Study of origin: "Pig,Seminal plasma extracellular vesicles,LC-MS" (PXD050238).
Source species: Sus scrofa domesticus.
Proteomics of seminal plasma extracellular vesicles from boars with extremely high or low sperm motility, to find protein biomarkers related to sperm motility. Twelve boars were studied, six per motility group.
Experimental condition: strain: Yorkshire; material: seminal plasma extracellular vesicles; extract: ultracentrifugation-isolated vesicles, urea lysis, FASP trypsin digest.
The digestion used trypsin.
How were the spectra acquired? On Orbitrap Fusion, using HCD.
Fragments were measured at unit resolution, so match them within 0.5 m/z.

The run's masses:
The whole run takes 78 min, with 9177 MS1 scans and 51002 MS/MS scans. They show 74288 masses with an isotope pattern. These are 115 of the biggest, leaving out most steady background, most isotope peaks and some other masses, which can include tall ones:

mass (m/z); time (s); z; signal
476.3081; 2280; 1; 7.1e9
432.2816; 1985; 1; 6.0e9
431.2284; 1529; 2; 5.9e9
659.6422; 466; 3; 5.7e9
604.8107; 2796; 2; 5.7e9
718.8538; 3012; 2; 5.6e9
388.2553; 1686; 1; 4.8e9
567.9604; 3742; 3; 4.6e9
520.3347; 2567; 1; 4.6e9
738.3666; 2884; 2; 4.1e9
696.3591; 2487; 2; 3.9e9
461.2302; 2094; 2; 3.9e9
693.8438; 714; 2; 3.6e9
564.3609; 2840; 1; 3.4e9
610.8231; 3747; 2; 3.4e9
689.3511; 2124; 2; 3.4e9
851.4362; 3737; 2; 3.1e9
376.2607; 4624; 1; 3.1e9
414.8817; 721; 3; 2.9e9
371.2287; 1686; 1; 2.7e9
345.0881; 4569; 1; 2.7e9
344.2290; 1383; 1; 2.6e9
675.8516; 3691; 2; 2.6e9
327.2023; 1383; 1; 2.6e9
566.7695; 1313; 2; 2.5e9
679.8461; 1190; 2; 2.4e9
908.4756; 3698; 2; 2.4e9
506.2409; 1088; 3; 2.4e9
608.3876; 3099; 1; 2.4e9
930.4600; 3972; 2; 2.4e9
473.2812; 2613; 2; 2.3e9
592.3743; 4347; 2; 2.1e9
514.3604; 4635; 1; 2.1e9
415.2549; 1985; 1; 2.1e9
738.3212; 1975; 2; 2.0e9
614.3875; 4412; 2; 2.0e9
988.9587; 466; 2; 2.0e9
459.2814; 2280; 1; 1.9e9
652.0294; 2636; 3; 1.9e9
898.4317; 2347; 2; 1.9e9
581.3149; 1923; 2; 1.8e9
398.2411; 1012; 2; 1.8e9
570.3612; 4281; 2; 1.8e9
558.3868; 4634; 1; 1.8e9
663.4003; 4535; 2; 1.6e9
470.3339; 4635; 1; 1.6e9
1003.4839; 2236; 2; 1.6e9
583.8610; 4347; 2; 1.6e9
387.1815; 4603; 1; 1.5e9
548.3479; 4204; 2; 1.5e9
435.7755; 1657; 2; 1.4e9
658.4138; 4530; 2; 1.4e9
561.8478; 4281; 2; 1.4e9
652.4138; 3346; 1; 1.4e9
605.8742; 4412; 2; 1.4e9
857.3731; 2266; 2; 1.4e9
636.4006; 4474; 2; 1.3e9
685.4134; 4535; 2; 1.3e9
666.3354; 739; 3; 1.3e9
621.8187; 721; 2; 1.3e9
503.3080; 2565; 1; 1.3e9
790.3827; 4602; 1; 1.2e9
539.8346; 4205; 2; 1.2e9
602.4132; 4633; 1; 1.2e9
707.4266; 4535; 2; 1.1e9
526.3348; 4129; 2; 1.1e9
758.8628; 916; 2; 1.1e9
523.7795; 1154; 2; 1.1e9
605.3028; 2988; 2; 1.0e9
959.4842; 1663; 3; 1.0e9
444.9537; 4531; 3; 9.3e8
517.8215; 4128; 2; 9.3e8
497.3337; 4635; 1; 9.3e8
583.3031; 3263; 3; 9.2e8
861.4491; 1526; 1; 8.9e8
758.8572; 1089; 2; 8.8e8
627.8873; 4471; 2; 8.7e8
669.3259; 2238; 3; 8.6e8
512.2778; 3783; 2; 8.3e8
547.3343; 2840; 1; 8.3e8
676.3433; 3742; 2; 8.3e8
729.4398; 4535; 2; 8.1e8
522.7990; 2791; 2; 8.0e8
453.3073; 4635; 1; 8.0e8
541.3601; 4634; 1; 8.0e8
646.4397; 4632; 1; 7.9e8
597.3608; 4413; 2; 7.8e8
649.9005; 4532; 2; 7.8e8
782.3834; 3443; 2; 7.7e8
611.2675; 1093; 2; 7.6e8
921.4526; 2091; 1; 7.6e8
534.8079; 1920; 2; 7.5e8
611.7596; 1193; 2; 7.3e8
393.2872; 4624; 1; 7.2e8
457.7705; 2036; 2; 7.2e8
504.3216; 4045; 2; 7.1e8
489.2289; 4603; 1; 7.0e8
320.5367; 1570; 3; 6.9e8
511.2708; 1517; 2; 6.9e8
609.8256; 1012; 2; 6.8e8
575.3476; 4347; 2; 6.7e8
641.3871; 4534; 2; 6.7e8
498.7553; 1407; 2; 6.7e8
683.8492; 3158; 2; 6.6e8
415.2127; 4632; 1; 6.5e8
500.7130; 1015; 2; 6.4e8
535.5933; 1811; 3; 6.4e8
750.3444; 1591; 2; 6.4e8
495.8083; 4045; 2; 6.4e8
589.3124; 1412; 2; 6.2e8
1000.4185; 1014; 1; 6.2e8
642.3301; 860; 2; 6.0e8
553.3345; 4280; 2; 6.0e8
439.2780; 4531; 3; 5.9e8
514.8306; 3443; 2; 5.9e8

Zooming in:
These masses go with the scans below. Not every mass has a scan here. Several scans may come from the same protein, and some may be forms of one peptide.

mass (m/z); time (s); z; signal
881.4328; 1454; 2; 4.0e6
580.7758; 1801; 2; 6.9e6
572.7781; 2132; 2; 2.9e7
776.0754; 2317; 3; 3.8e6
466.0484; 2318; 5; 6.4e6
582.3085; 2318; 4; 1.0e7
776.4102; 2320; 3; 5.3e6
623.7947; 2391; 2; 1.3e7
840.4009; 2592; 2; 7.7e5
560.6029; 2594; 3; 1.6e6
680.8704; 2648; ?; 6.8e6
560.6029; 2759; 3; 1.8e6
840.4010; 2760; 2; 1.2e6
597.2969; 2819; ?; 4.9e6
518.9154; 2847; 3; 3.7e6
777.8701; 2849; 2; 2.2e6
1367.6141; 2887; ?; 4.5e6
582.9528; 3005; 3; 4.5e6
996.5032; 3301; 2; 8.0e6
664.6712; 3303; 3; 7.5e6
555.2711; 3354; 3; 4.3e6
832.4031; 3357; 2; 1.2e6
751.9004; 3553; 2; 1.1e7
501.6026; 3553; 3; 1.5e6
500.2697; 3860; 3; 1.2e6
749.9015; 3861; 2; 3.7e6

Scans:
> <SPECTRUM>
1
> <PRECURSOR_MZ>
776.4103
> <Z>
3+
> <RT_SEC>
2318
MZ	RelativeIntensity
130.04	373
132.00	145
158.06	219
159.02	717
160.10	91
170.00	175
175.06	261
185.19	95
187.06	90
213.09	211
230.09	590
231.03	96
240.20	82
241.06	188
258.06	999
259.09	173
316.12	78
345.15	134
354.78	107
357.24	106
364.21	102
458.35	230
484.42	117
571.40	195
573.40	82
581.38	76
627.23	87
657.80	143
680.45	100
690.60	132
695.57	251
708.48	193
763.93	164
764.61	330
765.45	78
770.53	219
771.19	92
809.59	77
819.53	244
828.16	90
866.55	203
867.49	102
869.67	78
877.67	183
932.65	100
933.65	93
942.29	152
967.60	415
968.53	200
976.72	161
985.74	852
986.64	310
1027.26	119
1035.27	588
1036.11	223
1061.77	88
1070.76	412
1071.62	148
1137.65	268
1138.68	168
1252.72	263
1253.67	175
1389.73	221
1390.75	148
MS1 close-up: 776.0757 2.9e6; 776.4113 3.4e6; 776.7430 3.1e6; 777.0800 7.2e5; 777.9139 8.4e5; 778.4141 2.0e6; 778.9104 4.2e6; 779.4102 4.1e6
Annotated peaks: b2 at 258.06; y18++ at 985.74; imm(W) at 159.02; a2 at 230.09; y19++ at 1035.27; y9 at 967.60; y20++ at 1070.76; y11 at 1137.65; y12 at 1252.72; y1 at 175.06; y13++ at 695.57; y4 at 458.35; y13 at 1389.73; y1-NH3 at 158.06; y8 at 866.55; y9 isotope at 968.53; y5 at 571.40; y6 at 708.48; y16++ at 877.67; y12 isotope at 1253.67; y11 isotope at 1138.68; y14++ at 763.93; y17++ at 942.29; y13 isotope at 1390.75; y3 at 345.15; y19+++ or y6-H2O at 690.60; b19++ at 1027.26; y9++ at 484.42; y6++ at 354.78; b3 at 357.24; y8 isotope at 867.49; b12++ at 680.45; y15++ at 828.16; y20-H2O++ at 1061.77; y12++ at 627.23; b5 at 573.40; b2-H2O at 240.20; y7 at 809.59
Peptide candidates:
- WAVSEVQHHDGITGTHILAVR with an M+1 precursor, probability 0.99
Protein: Epididymis-specific alpha-mannosidase (MAN2B2, Q28949)

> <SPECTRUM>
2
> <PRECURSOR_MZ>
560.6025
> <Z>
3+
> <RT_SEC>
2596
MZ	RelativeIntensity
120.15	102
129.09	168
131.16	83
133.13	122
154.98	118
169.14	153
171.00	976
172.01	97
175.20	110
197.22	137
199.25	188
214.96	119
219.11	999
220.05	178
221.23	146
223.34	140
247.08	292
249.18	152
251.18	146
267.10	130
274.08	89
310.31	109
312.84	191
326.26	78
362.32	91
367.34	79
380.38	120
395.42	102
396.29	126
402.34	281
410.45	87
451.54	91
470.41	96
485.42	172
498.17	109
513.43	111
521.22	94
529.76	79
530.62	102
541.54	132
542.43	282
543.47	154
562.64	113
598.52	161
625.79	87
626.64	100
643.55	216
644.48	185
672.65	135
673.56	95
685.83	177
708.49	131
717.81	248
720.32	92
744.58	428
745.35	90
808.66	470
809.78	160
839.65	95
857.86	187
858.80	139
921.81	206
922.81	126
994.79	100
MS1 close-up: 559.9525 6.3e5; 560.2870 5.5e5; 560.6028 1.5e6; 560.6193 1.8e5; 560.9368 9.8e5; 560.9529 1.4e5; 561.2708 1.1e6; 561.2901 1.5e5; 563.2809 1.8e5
Annotated peaks: a2 at 219.11; y8 at 808.66; b14-H2O++ at 744.58; b2 at 247.08; y4 at 402.34; y13++ at 717.81; y9 at 921.81; y8 isotope at 809.78; y9 isotope at 922.81; b6++ at 380.38; y1 at 175.20; imm(F) at 120.15; y10++ at 529.76
Peptide candidates:
- DMFVEHLTTGM[+15.9949]AGVR, probability 0.95
Protein: Epididymis-specific alpha-mannosidase (MAN2B2, Q28949)

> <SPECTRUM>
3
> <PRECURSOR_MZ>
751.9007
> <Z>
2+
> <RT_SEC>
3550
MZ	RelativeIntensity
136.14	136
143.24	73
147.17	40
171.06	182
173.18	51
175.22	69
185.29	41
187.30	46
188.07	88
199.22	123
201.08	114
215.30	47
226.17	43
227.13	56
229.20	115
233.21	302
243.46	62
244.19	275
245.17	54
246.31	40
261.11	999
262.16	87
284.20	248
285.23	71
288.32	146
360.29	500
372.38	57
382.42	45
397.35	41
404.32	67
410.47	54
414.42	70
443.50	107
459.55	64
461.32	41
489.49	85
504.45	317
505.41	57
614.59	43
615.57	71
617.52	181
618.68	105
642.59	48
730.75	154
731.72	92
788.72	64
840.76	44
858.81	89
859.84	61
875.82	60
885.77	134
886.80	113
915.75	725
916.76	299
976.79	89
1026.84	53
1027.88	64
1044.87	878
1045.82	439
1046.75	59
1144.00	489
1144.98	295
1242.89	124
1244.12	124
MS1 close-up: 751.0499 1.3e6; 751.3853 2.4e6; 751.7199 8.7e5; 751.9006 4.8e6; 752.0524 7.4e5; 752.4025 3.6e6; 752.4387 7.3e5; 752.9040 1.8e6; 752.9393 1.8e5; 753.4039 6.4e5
Annotated peaks: b2 at 261.11; y9 at 1044.87; y8 at 915.75; b3 at 360.29; y10 at 1144.00; y9 isotope at 1045.82; y4 at 504.45; a2 at 233.21; y8 isotope at 916.76; y10 isotope at 1144.98; y5 at 617.52; y6 at 730.75; y2 at 288.32; y11 at 1242.89; y6 isotope at 731.72; y7 at 858.81; y1 at 175.22; b4 at 459.55; y7 isotope at 859.84; y4 isotope at 505.41; y9-H2O at 1026.84; y7-H2O at 840.76
Peptide candidates:
- MEVVEGQLLSEIR, probability 0.99
Protein: Epididymis-specific alpha-mannosidase (MAN2B2, Q28949)

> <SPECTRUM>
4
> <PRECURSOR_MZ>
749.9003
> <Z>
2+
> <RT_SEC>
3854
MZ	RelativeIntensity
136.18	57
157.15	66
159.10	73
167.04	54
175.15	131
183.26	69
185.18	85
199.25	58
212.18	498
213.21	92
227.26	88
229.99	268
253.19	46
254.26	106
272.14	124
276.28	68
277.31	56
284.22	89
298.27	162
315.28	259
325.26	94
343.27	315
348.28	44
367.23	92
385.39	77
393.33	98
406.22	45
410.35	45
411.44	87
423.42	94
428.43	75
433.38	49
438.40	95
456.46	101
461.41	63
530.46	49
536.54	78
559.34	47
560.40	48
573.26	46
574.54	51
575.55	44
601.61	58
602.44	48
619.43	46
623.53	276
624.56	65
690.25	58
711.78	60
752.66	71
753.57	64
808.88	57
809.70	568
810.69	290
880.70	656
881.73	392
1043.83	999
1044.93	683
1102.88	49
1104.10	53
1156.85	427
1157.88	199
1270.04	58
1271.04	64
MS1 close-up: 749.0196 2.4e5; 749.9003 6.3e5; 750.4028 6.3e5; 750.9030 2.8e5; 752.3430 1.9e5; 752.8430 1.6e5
Annotated peaks: y9 at 1043.83; y9 isotope at 1044.93; y8 at 880.70; y7 at 809.70; b3-H2O at 212.18; y10 at 1156.85; y8 isotope at 881.73; b4 at 343.27; y7 isotope at 810.69; y5 at 623.53; b3 at 229.99; a4 at 315.28; y10 isotope at 1157.88; y1 at 175.15; b5 at 456.46; b5-H2O at 438.40; b4-H2O at 325.26; y3 at 423.42; y4 at 536.54; a5 at 428.43; b2 at 159.10; y6 at 752.66; y2 at 276.28; y1-H2O at 157.15; y5 isotope at 624.56; b6-H2O at 601.61; y11 at 1270.04; imm(Y) at 136.18; b6 at 619.43
Peptide candidates:
- ASALLYAGESLFTR, probability 0.99
Protein: Epididymis-specific alpha-mannosidase (MAN2B2, Q28949)

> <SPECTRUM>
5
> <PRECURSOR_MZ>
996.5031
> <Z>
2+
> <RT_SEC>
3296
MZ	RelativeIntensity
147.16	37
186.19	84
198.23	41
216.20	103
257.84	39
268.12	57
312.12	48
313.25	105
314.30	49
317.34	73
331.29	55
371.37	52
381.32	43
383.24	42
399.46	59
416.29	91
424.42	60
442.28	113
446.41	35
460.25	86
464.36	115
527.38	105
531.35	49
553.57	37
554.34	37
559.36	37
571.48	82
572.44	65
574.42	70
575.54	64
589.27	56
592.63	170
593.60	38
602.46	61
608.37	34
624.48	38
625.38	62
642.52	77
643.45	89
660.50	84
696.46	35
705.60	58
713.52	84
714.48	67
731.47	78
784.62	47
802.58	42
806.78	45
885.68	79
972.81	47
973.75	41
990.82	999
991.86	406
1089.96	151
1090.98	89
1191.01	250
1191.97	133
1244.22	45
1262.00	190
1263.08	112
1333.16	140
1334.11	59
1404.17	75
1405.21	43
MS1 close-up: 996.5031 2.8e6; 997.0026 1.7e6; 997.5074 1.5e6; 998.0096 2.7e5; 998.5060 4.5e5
Annotated peaks: y9 at 990.82; y9 isotope at 991.86; y11 at 1191.01; y12 at 1262.00; y5 at 592.63; y10 at 1089.96; y13 at 1333.16; y11 isotope at 1191.97; y4 at 464.36; b4-H2O at 442.28; y12 isotope at 1263.08; y10 isotope at 1090.98; b6-NH3 at 643.45; b4 at 460.25; b6 at 660.50; b7-H2O at 713.52; b5-H2O at 571.48; b9-H2O at 885.68; b7 at 731.47; b6-H2O at 642.52; y14 at 1404.17; y3 at 317.34; y13 isotope at 1334.11; y6 at 705.60; b5 at 589.27; y9-H2O at 972.81; b8-H2O at 784.62; y7 at 806.78; y14 isotope at 1405.21; b8 at 802.58; y5 isotope at 593.60
Peptide candidates:
- EDSQEAAATVPSTIQFGLK, probability 0.99
Protein: Epididymis-specific alpha-mannosidase (MAN2B2, Q28949)

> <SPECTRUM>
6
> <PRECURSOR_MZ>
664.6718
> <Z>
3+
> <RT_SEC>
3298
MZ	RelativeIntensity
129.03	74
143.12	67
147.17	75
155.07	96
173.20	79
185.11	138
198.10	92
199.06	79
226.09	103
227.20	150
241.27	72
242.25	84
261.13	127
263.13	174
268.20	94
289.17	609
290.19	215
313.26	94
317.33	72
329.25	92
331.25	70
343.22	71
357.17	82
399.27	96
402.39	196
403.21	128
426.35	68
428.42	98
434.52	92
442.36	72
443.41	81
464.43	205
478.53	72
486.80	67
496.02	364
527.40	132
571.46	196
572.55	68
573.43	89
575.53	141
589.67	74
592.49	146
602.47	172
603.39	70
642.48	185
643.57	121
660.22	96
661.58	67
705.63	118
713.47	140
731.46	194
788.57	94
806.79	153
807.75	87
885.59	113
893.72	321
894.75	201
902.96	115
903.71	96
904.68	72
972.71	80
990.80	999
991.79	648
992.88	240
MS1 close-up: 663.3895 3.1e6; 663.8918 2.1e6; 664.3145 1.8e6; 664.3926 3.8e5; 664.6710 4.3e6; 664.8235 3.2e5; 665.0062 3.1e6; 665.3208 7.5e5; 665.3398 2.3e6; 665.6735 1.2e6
The same neutral mass as scan 5, in a different charge state and at about the same time. Shared peaks include scan 5's b7, y3, y4, y5, y6, y7 and y9.
Annotated peaks: y9 at 990.80; y9 isotope at 991.79; y9++ at 496.02; y8 at 893.72; y4 at 464.43; y8 isotope at 894.75; b5-H2O at 571.46; b7 at 731.46; b6-H2O at 642.48; y7 at 806.79; b2-H2O at 227.20; y5 at 592.49; y5-NH3 at 575.53; b7-H2O at 713.47; y6 at 705.63; y7 isotope at 807.75; b9-H2O++ or b4-NH3 at 443.41; y9-H2O at 972.71; y1 at 147.17; b4-H2O at 442.36; y3 at 317.33; b5-H2O isotope at 572.55
Peptide candidates:
- EDSQEAAATVPSTIQFGLK, probability 0.99
Protein: Epididymis-specific alpha-mannosidase (MAN2B2, Q28949)

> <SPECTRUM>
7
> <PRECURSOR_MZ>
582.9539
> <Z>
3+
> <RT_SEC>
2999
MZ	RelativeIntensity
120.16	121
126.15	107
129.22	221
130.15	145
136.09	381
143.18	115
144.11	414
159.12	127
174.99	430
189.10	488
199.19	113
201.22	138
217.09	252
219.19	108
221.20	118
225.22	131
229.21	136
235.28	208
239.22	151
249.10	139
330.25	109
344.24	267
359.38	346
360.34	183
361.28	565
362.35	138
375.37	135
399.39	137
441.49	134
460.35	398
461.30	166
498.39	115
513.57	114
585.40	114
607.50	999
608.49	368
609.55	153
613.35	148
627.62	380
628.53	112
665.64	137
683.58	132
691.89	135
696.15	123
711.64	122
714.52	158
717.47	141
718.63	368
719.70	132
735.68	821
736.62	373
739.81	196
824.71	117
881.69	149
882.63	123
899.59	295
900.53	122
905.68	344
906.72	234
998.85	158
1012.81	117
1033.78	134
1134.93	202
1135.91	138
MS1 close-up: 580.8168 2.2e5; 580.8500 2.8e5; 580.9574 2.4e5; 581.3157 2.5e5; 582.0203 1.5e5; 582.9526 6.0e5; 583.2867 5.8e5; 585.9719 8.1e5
Annotated peaks: y4 at 607.50; y5 at 735.68; y2 at 361.28; a2 at 189.10; y1 or b3++ at 174.99; y3 at 460.35; y5 isotope at 736.62; y4 isotope at 608.49; y7 at 905.68; b8 at 899.59; y2-NH3 at 344.24; b2 at 217.09; y7 isotope at 906.72; y9 at 1134.93; y3 isotope at 461.30; b6 at 714.52; b5 at 613.35; y5-H2O at 717.47; y2 isotope at 362.35; y9 isotope at 1135.91; y8 at 1033.78; b8-H2O++ at 441.49; imm(W) at 159.12; b8 isotope at 900.53; imm(F) at 120.16; a5 at 585.40; b2-H2O at 199.19; b3-H2O at 330.25
Peptide candidates:
- DTMQHTQGLQFVWR, probability 0.99
Protein: Epididymis-specific alpha-mannosidase (MAN2B2, Q28949)

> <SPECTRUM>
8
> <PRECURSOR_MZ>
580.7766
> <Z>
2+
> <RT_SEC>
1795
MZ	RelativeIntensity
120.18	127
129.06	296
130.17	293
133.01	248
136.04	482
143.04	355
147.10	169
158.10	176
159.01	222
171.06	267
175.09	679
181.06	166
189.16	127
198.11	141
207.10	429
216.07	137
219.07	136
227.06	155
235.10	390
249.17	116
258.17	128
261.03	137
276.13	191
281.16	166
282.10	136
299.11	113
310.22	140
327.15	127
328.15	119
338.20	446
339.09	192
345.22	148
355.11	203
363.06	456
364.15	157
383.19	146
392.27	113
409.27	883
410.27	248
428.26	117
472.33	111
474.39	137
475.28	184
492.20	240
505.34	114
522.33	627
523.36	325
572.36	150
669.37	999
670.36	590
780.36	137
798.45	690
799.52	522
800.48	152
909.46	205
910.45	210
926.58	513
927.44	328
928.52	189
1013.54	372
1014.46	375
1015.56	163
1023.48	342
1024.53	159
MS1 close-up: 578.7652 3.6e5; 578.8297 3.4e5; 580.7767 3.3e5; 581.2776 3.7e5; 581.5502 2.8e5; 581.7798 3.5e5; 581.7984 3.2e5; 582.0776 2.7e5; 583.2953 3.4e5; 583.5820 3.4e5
Annotated peaks: y5 at 669.37; y3 at 409.27; y6 at 798.45; y1 at 175.09; y4 at 522.33; y7 at 926.58; imm(Y) at 136.04; b3 at 363.06; y2 at 338.20; a2 at 207.10; b2 at 235.10; y8 at 1013.54; y7 isotope at 927.44; y3 isotope at 410.27; b4 at 492.20; y7-NH3 at 909.46; y1-NH3 at 158.10; b3 isotope at 364.15; b3-H2O at 345.22; imm(F) at 120.18; y4-NH3 at 505.34
Peptide candidates:
- M[+15.9949]SQEFLAYR, probability 0.99
Protein: Epididymis-specific alpha-mannosidase (MAN2B2, Q28949)

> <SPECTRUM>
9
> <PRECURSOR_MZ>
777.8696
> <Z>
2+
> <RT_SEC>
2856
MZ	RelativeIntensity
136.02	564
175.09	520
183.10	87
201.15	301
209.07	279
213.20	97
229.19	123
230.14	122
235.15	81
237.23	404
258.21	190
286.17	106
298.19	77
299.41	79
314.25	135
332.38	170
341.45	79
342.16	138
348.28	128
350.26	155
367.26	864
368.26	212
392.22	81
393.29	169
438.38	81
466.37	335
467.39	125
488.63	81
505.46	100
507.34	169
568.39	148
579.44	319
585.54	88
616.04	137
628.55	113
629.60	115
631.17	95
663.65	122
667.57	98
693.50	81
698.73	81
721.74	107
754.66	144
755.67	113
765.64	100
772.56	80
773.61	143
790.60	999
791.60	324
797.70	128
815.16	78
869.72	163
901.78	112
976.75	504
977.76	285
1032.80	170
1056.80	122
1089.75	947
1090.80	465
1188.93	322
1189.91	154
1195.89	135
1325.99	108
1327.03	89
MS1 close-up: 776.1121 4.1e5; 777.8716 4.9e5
Annotated peaks: y6 at 790.60; y8 at 1089.75; b3 at 367.26; y1 at 175.09; y7 at 976.75; y8 isotope at 1090.80; b4 at 466.37; y6 isotope at 791.60; y9 at 1188.93; b5 at 579.44; y7 isotope at 977.76; b3 isotope at 368.26; y4 at 507.34; b3-NH3 at 350.26; y9 isotope at 1189.91; b4 isotope at 467.39; y10++ at 663.65; y10 at 1325.99; b6 at 765.64; b2-NH3 at 213.20; y10 isotope at 1327.03; y5 at 693.50; a4 at 438.38; y6-H2O at 772.56
Peptide candidates:
- TQHVLWPWGC[+57.0215]DR, probability 0.99
Protein: Epididymis-specific alpha-mannosidase (MAN2B2, Q28949)

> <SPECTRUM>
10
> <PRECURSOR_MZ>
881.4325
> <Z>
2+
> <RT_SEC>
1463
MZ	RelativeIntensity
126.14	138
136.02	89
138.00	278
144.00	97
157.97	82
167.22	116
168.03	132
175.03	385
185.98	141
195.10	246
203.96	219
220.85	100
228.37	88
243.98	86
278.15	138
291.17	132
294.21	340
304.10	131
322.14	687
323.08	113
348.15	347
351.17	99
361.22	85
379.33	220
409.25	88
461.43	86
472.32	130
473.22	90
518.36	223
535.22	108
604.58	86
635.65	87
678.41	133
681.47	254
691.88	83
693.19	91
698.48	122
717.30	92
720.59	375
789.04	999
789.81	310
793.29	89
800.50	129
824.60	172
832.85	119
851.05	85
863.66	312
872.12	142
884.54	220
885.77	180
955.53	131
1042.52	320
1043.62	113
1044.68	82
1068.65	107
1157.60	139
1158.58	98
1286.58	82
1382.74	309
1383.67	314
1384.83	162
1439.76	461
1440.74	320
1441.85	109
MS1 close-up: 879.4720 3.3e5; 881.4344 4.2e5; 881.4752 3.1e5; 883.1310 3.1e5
Annotated peaks: y14++ at 789.04; b3 at 322.14; y13 at 1439.76; y1 at 175.03; y13++ at 720.59; a3 or y2-H2O at 294.21; y9 at 1042.52; y13 isotope at 1440.74; y12 isotope at 1383.67; y12 at 1382.74; y5-NH3 at 681.47; y7 at 884.54; b4 at 379.33; y15++ at 824.60; prec-H2O++ at 872.12; y10 at 1157.60; y8 at 955.53; y3 at 472.32; y5 at 698.48; b2-H2O at 167.22; y9 isotope at 1043.62; y10 isotope at 1158.58; b4-H2O at 361.22; y12++ at 691.88
Peptide candidates:
- LAHGPQDSAGELLC[+57.0215]HR with an M+1 precursor, probability 0.99
Protein: Epididymis-specific alpha-mannosidase (MAN2B2, Q28949)

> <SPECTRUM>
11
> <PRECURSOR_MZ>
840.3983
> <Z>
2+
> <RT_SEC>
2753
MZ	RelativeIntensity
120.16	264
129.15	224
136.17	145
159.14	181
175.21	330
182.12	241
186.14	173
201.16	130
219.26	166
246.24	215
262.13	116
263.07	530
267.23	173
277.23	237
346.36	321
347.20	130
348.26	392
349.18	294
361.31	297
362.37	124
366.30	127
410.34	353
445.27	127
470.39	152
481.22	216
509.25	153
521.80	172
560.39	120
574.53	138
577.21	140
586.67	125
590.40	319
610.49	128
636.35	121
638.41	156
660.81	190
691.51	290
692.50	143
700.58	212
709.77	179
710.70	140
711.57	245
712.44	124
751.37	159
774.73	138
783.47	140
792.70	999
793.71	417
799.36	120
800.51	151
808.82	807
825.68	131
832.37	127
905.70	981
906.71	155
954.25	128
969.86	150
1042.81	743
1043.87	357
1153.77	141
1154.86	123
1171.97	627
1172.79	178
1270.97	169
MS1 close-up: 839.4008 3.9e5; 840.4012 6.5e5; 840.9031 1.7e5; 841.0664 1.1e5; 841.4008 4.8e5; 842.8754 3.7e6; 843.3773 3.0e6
Annotated peaks: y8 at 792.70; y9 at 905.70; y10 at 1042.81; y11 at 1171.97; b2 at 263.07; y8 isotope at 793.71; y10 isotope at 1043.87; b3 at 410.34; y1 at 175.21; y7++ at 346.36; y6 at 590.40; y7 at 691.51; imm(F) at 120.16; y13++ at 709.77; y11 isotope at 1172.79; y12 at 1270.97; b5 at 638.41; y9 isotope at 906.71; b4 at 509.25; y7 isotope at 692.50; y11-H2O at 1153.77; a5 at 610.49; y11++ at 586.67; y11-H2O isotope at 1154.86
Peptide candidates:
- DM[+15.9949]FVEHLTTGMAGVR, probability 0.99
Protein: Epididymis-specific alpha-mannosidase (MAN2B2, Q28949)

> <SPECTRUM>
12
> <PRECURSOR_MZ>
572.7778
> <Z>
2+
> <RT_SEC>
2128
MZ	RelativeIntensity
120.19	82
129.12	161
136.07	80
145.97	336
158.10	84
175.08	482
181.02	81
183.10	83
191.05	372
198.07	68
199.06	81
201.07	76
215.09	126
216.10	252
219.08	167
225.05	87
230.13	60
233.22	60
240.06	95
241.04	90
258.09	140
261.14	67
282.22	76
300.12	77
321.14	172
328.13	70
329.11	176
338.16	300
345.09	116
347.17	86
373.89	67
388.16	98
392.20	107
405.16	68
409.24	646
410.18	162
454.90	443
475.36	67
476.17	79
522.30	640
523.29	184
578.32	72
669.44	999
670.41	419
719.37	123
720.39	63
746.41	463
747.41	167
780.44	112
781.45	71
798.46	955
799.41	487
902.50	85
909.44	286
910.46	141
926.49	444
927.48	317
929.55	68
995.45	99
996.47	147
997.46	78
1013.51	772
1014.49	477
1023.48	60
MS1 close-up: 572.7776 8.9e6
Relative to scan 8, this peptide measures about 16.00 Da lighter. Shared peaks include that scan's y1, y2, y3, y4, y5, y6, y7 and y8. Moved by the same mass: scan 8's b2 to 219.08, b3 to 347.17, b4 to 476.17.
Annotated peaks: y5 at 669.44; y6 at 798.46; y8 at 1013.51; y3 at 409.24; y4 at 522.30; y6 isotope at 799.41; y1 at 175.08; y8 isotope at 1014.49; y7 at 926.49; y5 isotope at 670.41; a2 at 191.05; y7 isotope at 927.48; y2 at 338.16; y7-NH3 at 909.44; y4 isotope at 523.29; b3-H2O at 329.11; y2-NH3 at 321.14; b2 at 219.08; y3 isotope at 410.18; y8-NH3 at 996.47; y7-NH3 isotope at 910.46; b6-NH3 at 719.37; y6-H2O at 780.44; y3-NH3 at 392.20; y8-H2O at 995.45; b3 at 347.17; y1-NH3 at 158.10; imm(F) at 120.19; imm(Y) at 136.07; b4 at 476.17; y8-NH3 isotope at 997.46; b2-H2O at 201.07; b6-NH3 isotope at 720.39
Peptide candidates:
- MSQEFLAYR, probability 0.99
Protein: Epididymis-specific alpha-mannosidase (MAN2B2, Q28949)

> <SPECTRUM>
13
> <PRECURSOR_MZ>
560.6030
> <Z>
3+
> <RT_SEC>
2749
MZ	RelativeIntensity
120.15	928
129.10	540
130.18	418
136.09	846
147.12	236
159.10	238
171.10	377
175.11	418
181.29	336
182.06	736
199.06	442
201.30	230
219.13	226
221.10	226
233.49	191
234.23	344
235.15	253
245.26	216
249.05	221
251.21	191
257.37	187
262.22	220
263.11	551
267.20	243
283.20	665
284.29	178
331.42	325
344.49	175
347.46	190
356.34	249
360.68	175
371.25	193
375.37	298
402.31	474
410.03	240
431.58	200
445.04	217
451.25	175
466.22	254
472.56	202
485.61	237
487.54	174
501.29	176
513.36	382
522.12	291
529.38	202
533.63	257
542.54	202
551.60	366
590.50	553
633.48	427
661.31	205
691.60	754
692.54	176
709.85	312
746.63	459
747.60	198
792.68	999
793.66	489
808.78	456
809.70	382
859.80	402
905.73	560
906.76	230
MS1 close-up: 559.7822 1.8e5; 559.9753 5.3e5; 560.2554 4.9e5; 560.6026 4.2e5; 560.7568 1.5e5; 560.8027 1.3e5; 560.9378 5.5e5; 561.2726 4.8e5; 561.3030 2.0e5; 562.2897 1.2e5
Same neutral mass as scan 11, in a different charge state and at about the same time. The peaks in common include that scan's b2, y1, y6, y7, y8, y9 and y13++.
Annotated peaks: y8 at 792.68; imm(F) at 120.15; y7 at 691.60; y9 at 905.73; y6 at 590.50; b2 at 263.11; y8 isotope at 793.66; y4 at 402.31; y1 at 175.11; y3 at 331.42; y13++ at 709.85; y10++ at 522.12; y5 at 533.63; y9 isotope at 906.76; b2-H2O at 245.26; y2-NH3 at 257.37; y7 isotope at 692.54
Peptide candidates:
- DM[+15.9949]FVEHLTTGMAGVR, probability 0.99
Protein: Epididymis-specific alpha-mannosidase (MAN2B2, Q28949)

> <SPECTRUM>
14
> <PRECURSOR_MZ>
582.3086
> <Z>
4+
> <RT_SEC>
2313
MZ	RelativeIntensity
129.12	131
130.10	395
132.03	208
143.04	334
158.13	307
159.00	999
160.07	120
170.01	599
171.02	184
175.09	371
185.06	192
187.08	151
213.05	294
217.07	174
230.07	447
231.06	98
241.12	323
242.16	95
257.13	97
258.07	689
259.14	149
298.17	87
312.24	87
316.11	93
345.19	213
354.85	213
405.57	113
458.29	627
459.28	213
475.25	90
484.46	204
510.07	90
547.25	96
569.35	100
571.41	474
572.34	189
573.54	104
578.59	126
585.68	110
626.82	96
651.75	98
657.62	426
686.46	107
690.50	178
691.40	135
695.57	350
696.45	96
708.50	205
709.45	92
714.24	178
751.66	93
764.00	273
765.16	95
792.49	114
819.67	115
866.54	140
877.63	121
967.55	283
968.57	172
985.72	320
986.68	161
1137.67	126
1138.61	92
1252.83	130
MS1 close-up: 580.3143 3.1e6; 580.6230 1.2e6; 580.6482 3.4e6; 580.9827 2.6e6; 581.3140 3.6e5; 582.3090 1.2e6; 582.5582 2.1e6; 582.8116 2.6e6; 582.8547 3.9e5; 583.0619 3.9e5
Annotated peaks: imm(W) at 159.00; b2 at 258.07; y4 at 458.29; y5 at 571.41; a2 at 230.07; y18+++ at 657.62; y1 at 175.09; y13++ at 695.57; y18++ at 985.72; y1-NH3 at 158.13; y9 at 967.55; y14++ at 764.00; y3 at 345.19; y4 isotope at 459.28; y6 at 708.50; y9++ at 484.46; y5 isotope at 572.34; y19+++ or y6-H2O at 690.50; y20+++ at 714.24; y9 isotope at 968.57; y8 at 866.54; y12 at 1252.83; y11 at 1137.67; y16++ at 877.63; y7-NH3 at 792.49; y11++ at 569.35; y2-NH3 at 257.13; y12++ at 626.82; y11 isotope at 1138.61; y6 isotope at 709.45
Peptide candidates:
- WAVSEVQHHDGITGTHILAVR, probability 0.99
Protein: Epididymis-specific alpha-mannosidase (MAN2B2, Q28949)

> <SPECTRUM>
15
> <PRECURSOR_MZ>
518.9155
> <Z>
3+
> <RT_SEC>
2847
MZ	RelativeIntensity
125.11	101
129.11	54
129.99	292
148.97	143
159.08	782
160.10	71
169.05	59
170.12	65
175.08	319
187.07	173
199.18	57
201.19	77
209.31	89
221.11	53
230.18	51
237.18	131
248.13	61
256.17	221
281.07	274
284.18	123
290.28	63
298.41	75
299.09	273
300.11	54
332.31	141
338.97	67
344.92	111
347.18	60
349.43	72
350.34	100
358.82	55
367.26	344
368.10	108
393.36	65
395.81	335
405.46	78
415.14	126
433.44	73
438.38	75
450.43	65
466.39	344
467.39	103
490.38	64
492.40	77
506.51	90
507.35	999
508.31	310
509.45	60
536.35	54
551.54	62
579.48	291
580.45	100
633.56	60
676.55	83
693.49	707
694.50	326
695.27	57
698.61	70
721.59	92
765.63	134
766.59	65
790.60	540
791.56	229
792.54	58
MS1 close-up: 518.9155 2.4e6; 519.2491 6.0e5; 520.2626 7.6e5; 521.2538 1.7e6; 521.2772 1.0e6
Same neutral mass as scan 9, in a different charge state and at about the same time. The peaks in common include scan 9's b3, b4, b5, b6, y1, y4, y5 and y6.
Annotated peaks: y4 at 507.35; imm(W) at 159.08; y5 at 693.49; y6 at 790.60; b4 at 466.39; b3 at 367.26; y6++ at 395.81; y5 isotope at 694.50; y1 at 175.08; y4 isotope at 508.31; b5 at 579.48; y6 isotope at 791.56; b6 at 765.63; b3 isotope at 368.10; b4 isotope at 467.39; b5 isotope at 580.45; b3-NH3 at 350.34; y3 at 450.43; b6 isotope at 766.59; b10++ at 633.56; b2 at 230.18
Peptide candidates:
- TQHVLWPWGC[+57.0215]DR, probability 0.99
Protein: Epididymis-specific alpha-mannosidase (MAN2B2, Q28949)

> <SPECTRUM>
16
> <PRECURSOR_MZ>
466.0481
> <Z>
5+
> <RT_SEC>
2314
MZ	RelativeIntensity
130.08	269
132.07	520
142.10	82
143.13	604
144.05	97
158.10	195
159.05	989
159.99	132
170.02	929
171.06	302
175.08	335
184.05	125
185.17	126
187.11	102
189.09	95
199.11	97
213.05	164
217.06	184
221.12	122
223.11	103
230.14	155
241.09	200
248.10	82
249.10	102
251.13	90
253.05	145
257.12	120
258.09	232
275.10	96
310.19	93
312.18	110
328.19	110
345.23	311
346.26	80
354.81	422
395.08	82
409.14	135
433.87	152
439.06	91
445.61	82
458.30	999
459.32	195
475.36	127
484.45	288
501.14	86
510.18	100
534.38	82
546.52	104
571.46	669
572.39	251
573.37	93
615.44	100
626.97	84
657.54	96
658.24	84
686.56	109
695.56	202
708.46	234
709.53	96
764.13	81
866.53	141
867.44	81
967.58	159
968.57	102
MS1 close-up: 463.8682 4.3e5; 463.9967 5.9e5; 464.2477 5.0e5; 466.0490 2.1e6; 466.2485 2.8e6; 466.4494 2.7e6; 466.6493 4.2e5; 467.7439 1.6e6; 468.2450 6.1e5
Same neutral mass as scan 14, at another charge and at about the same time. Recurring here: scan 14's y5, y6, y8, y9, y9++, y12++, y13++ and y14++.
Annotated peaks: y4 at 458.30; imm(W) at 159.05; y5 at 571.46; y6++ at 354.81; y1 at 175.08; y3 at 345.23; y9++ at 484.45; y5 isotope at 572.39; y6 at 708.46; b2 at 258.09; y13++ at 695.56; y1-NH3 at 158.10; y4 isotope at 459.32; y9 at 967.58; a2 at 230.14; y8++ at 433.87; y8 at 866.53; y2-NH3 at 257.12; y3-NH3 at 328.19; y9 isotope at 968.57; y6 isotope at 709.53; y12++ at 626.97; y14++ at 764.13; y8 isotope at 867.44
Peptide candidates:
- WAVSEVQHHDGITGTHILAVR, probability 0.99
Protein: Epididymis-specific alpha-mannosidase (MAN2B2, Q28949)

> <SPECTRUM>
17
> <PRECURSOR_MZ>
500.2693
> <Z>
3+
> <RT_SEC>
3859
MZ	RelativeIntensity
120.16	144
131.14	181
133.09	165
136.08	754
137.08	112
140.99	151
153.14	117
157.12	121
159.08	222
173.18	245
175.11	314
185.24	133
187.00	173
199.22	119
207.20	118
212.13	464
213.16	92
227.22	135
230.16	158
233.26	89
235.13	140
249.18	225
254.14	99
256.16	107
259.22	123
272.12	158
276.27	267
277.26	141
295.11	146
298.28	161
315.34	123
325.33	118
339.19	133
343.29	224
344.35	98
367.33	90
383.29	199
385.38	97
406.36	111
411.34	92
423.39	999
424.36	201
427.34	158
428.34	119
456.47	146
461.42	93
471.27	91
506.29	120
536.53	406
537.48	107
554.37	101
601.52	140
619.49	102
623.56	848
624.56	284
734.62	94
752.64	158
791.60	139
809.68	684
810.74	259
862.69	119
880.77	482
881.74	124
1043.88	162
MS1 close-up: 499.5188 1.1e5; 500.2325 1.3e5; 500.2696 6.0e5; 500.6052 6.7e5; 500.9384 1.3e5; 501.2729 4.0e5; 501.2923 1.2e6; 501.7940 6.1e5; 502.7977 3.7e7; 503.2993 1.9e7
The same neutral mass as scan 4, at another charge and at about the same time. Recurring here: that scan's y1, y2, y3, y4, y5, y6, y7 and y8.
Annotated peaks: y3 at 423.39; y5 at 623.56; imm(Y) at 136.08; y7 at 809.68; y8 at 880.77; y3++ or b3-H2O at 212.13; y4 at 536.53; y1 at 175.11; y5 isotope at 624.56; y2 at 276.27; y7 isotope at 810.74; b4 at 343.29; b2 at 159.08; y3 isotope at 424.36; a2 at 131.14; b3 at 230.16; y6 at 752.64; b5 at 456.47; imm(F) at 120.16; b6-H2O at 601.52; y8 isotope at 881.74; b4-H2O at 325.33; y3-NH3 at 406.36; y4 isotope at 537.48; b6 at 619.49; y6-H2O at 734.62
Peptide candidates:
- ASALLYAGESLFTR, probability 0.99
Protein: Epididymis-specific alpha-mannosidase (MAN2B2, Q28949)

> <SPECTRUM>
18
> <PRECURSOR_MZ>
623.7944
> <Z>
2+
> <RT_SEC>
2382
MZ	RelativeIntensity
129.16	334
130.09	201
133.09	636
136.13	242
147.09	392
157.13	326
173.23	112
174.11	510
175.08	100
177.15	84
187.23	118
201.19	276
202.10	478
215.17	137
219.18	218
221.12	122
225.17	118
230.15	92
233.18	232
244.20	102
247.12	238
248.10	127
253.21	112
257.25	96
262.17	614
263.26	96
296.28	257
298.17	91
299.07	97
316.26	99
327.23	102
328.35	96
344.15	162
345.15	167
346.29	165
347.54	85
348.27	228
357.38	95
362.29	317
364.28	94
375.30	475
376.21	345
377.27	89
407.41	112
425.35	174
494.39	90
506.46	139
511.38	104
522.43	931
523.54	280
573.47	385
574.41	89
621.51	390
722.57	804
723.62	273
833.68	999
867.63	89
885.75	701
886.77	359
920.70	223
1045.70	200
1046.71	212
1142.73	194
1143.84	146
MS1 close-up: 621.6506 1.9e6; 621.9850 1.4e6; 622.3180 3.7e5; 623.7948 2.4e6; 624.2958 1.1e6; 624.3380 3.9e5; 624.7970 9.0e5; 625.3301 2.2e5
Annotated peaks: y4 at 522.43; y6 at 722.57; y7 at 885.75; y2 at 262.17; a2 at 174.11; b2 at 202.10; y3 at 375.30; y1 at 147.09; y5 at 621.51; y7 isotope at 886.77; y1-H2O at 129.16; b3 at 362.29; y6 isotope at 723.62; imm(Y) at 136.13; y8 at 1045.70; b3-NH3 at 345.15; b3-H2O at 344.15; y2-H2O at 244.20; y3-H2O at 357.38; y7-H2O at 867.63
Peptide candidates:
- NSC[+57.0215]YTVFLDK, probability 0.99
Protein: Epididymis-specific alpha-mannosidase (MAN2B2, Q28949)

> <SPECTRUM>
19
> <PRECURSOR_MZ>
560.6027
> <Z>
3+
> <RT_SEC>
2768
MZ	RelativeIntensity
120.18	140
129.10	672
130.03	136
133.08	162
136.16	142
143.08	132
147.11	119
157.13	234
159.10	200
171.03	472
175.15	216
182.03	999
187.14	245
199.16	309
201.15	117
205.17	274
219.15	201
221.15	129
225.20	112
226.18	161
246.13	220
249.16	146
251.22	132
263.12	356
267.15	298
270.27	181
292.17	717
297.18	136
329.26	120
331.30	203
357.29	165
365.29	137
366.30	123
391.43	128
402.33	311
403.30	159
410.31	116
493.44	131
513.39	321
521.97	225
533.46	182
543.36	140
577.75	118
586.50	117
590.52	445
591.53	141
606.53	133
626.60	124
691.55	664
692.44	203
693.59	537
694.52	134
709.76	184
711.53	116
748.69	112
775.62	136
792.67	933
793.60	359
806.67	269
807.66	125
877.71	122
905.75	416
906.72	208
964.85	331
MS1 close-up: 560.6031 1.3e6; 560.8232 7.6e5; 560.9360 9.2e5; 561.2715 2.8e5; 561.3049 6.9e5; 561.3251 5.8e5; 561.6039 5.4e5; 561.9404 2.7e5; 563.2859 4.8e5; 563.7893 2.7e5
The same precursor as scan 13 and at about the same time. The peaks in common include scan 13's y4, y5, y6, y7, y8, y9, y10++ and y13++.
Annotated peaks: y8 at 792.67; y7 at 691.55; y6 at 590.52; y9 at 905.75; y8 isotope at 793.60; b2 at 263.12; y4 at 402.33; y10++ at 521.97; y1 at 175.15; y9 isotope at 906.72; y7 isotope at 692.44; y3 at 331.30; y13++ at 709.76; y5 at 533.46; y6 isotope at 591.53; imm(F) at 120.18; y11++ at 586.50; b3 at 410.31
Peptide candidates:
- DM[+15.9949]FVEHLTTGMAGVR, probability 0.99
Protein: Epididymis-specific alpha-mannosidase (MAN2B2, Q28949)

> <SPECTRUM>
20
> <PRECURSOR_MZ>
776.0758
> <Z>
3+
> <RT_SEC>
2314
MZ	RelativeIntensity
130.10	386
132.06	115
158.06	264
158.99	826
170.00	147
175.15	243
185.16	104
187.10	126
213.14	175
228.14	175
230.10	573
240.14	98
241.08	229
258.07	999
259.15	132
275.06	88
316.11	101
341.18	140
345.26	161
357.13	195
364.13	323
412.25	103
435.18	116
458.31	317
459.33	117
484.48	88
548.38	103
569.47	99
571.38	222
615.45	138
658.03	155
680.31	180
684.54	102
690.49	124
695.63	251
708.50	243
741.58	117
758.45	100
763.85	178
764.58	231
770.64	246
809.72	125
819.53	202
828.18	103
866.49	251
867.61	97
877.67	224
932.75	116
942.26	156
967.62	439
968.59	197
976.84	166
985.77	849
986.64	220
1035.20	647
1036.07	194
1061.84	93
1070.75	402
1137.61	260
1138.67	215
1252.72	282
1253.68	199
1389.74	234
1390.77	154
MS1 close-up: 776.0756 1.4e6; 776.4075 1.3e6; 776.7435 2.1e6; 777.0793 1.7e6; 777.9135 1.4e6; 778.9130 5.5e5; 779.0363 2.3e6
Same neutral mass as scan 14, at another charge and at about the same time. The peaks in common include that scan's y9++, y11, y11++, y12, y13++, y14++, y16++ and y18++.
Annotated peaks: b2 at 258.07; y18++ at 985.77; imm(W) at 158.99; y19++ at 1035.20; a2 at 230.10; y9 at 967.62; y20++ at 1070.75; y4 at 458.31; y12 at 1252.72; y1-NH3 at 158.06; y11 at 1137.61; y13++ at 695.63; y8 at 866.49; y6 at 708.50; y1 at 175.15; y13 at 1389.74; y16++ at 877.67; y5 at 571.38; y11 isotope at 1138.67; y12 isotope at 1253.68; y9 isotope at 968.59; b3 at 357.13; b12++ at 680.31; y14++ at 763.85; y3 at 345.26; y17++ at 942.26; y13 isotope at 1390.77; y19+++ or y6-H2O at 690.49; y4 isotope at 459.33; y15++ at 828.18; y11++ at 569.47; b2-H2O at 240.14; y8 isotope at 867.61; y9++ at 484.48
Peptide candidates:
- WAVSEVQHHDGITGTHILAVR, probability 0.99
Protein: Epididymis-specific alpha-mannosidase (MAN2B2, Q28949)

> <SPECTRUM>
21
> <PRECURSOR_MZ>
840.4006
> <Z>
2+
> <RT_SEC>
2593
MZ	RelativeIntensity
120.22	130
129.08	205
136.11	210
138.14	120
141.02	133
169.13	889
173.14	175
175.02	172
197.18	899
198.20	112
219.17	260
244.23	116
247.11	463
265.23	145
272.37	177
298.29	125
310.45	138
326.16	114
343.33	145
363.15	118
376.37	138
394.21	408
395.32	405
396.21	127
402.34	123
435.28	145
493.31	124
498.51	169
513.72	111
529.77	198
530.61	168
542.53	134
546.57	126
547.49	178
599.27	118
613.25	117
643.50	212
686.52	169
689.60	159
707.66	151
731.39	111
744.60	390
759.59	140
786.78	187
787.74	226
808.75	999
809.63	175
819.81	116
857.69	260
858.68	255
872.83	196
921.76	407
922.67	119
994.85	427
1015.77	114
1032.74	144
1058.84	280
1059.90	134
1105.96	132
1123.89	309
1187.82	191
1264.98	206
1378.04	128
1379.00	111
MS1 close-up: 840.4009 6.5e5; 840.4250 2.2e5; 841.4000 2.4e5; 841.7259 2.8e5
Same neutral mass as scan 2, in a different charge state and at about the same time. Recurring here: that scan's b2, y4, y8 and y9.
Annotated peaks: y8 at 808.75; b2 at 247.11; b3 at 394.21; y9 at 921.76; y10 at 1058.84; a2 at 219.17; b7 at 872.83; y11 at 1187.82; y8 isotope at 809.63; y7-H2O at 689.60; y7 at 707.66; b6 at 759.59; b3-H2O at 376.37; y10 isotope at 1059.90; imm(F) at 120.22; b4 at 493.31; y4 at 402.34; y9 isotope at 922.67
Peptide candidates:
- DMFVEHLTTGM[+15.9949]AGVR, probability 0.99
Protein: Epididymis-specific alpha-mannosidase (MAN2B2, Q28949)

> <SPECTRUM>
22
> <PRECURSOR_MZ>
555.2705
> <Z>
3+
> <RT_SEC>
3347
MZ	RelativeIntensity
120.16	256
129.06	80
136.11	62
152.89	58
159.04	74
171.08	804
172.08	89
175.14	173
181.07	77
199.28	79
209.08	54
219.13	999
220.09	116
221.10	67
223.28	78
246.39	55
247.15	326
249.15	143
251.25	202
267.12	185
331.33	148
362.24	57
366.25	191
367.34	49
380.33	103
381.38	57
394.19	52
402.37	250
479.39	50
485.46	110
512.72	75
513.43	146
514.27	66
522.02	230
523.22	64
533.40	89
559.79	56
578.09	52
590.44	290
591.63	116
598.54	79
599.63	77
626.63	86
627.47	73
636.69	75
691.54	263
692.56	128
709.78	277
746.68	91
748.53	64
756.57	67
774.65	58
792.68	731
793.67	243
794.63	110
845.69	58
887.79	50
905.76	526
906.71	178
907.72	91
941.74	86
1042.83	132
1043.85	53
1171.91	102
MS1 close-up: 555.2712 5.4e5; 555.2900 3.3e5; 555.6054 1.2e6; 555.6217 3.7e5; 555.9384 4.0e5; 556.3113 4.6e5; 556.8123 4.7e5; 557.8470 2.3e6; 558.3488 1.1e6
Against scan 11, this peptide measures about 15.99 Da lighter. The peaks in common include that scan's y1, y6, y7, y8, y9, y10, y11 and y13++. Moved by the same mass: that scan's b2 to 247.15, b3 to 394.19.
Annotated peaks: a2 at 219.13; y8 at 792.68; y9 at 905.76; b2 at 247.15; y6 at 590.44; y13++ at 709.78; y7 at 691.54; imm(F) at 120.16; y4 at 402.37; y8 isotope at 793.67; y10++ at 522.02; a3 at 366.25; y9 isotope at 906.71; y1 at 175.14; y3 at 331.33; y10 at 1042.83; y7 isotope at 692.56; y6 isotope at 591.63; b6++ at 380.33; y11 at 1171.91; y5 at 533.40; y10 isotope at 1043.85; b3 at 394.19
Peptide candidates:
- DMFVEHLTTGMAGVR, probability 0.99
Protein: Epididymis-specific alpha-mannosidase (MAN2B2, Q28949)

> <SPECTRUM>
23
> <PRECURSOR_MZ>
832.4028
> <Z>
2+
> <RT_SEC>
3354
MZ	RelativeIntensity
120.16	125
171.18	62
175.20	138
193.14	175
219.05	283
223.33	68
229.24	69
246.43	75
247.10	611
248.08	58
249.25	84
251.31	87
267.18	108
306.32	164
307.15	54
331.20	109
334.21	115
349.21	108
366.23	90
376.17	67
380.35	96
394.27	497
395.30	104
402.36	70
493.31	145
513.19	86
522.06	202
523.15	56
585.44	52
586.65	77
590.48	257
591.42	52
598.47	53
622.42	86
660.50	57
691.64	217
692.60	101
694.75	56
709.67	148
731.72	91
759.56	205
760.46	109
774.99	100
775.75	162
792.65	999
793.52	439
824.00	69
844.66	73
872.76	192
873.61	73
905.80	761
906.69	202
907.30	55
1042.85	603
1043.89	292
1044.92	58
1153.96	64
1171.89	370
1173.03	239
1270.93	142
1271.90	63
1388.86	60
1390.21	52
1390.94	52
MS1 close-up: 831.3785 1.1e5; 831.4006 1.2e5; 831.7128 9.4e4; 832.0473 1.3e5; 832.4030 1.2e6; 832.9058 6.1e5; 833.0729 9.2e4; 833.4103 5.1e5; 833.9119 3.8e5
The same neutral mass as scan 22, in a different charge state and at about the same time. Shared peaks include scan 22's y6, y7, y8, y9, y10, y10++, y11 and y13++.
Annotated peaks: y8 at 792.65; y9 at 905.80; b2 at 247.10; y10 at 1042.85; b3 at 394.27; y8 isotope at 793.52; y11 at 1171.89; y10 isotope at 1043.89; y6 at 590.48; y11 isotope at 1173.03; y7 at 691.64; b6 at 759.56; y9 isotope at 906.69; y10++ at 522.06; b7 at 872.76; y13++ at 709.67; b4 at 493.31; y12 at 1270.93; y1 at 175.20; imm(F) at 120.16; b6 isotope at 760.46; y3 at 331.20; b3 isotope at 395.30; y7 isotope at 692.60; y14++ at 774.99; a6 at 731.72; a3 at 366.23; y10-H2O++ at 513.19; b5 at 622.42; y11++ at 586.65; b7 isotope at 873.61; a7 at 844.66; y4 at 402.36; b2-H2O at 229.24; b3-H2O at 376.17; y11-H2O at 1153.96; y12 isotope at 1271.90; y6 isotope at 591.42; b13 at 1390.94
Peptide candidates:
- DMFVEHLTTGMAGVR, probability 0.99
Protein: Epididymis-specific alpha-mannosidase (MAN2B2, Q28949)

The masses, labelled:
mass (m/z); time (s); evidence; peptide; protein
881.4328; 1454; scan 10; LAHGPQDSAGELLC[+57.0215]HR with an M+1 precursor; MAN2B2
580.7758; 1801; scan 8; M[+15.9949]SQEFLAYR; MAN2B2
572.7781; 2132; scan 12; MSQEFLAYR; MAN2B2
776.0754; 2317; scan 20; WAVSEVQHHDGITGTHILAVR; MAN2B2
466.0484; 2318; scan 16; WAVSEVQHHDGITGTHILAVR; MAN2B2
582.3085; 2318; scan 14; WAVSEVQHHDGITGTHILAVR; MAN2B2
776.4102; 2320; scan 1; WAVSEVQHHDGITGTHILAVR with an M+1 precursor; MAN2B2
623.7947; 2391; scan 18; NSC[+57.0215]YTVFLDK; MAN2B2
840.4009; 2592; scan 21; DMFVEHLTTGM[+15.9949]AGVR; MAN2B2
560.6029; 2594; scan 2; DMFVEHLTTGM[+15.9949]AGVR; MAN2B2
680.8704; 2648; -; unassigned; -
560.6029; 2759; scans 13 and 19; DM[+15.9949]FVEHLTTGMAGVR; MAN2B2
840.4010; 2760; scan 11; DM[+15.9949]FVEHLTTGMAGVR; MAN2B2
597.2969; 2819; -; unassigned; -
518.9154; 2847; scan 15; TQHVLWPWGC[+57.0215]DR; MAN2B2
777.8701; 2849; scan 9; TQHVLWPWGC[+57.0215]DR; MAN2B2
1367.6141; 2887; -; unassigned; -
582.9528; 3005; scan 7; DTMQHTQGLQFVWR; MAN2B2
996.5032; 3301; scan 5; EDSQEAAATVPSTIQFGLK; MAN2B2
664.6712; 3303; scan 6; EDSQEAAATVPSTIQFGLK; MAN2B2
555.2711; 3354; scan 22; DMFVEHLTTGMAGVR; MAN2B2
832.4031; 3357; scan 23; DMFVEHLTTGMAGVR; MAN2B2
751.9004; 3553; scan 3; MEVVEGQLLSEIR; MAN2B2
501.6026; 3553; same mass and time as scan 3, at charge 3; MEVVEGQLLSEIR; MAN2B2
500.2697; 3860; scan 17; ASALLYAGESLFTR; MAN2B2
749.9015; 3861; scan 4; ASALLYAGESLFTR; MAN2B2

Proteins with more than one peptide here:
- Scans 1, 2, 3, 4, 5, 6, 7, 8, 9, 10, 11, 12, 13, 14, 15, 16, 17, 18, 19, 20, 21, 22 and 23: 10 peptides of Epididymis-specific alpha-mannosidase (MAN2B2, Q28949). These scans cover residues 182-195, 270-281, 366-379, 403-438, 535-553, 570-579, 598-606, 637-649 and 669-684 of its 995 residues.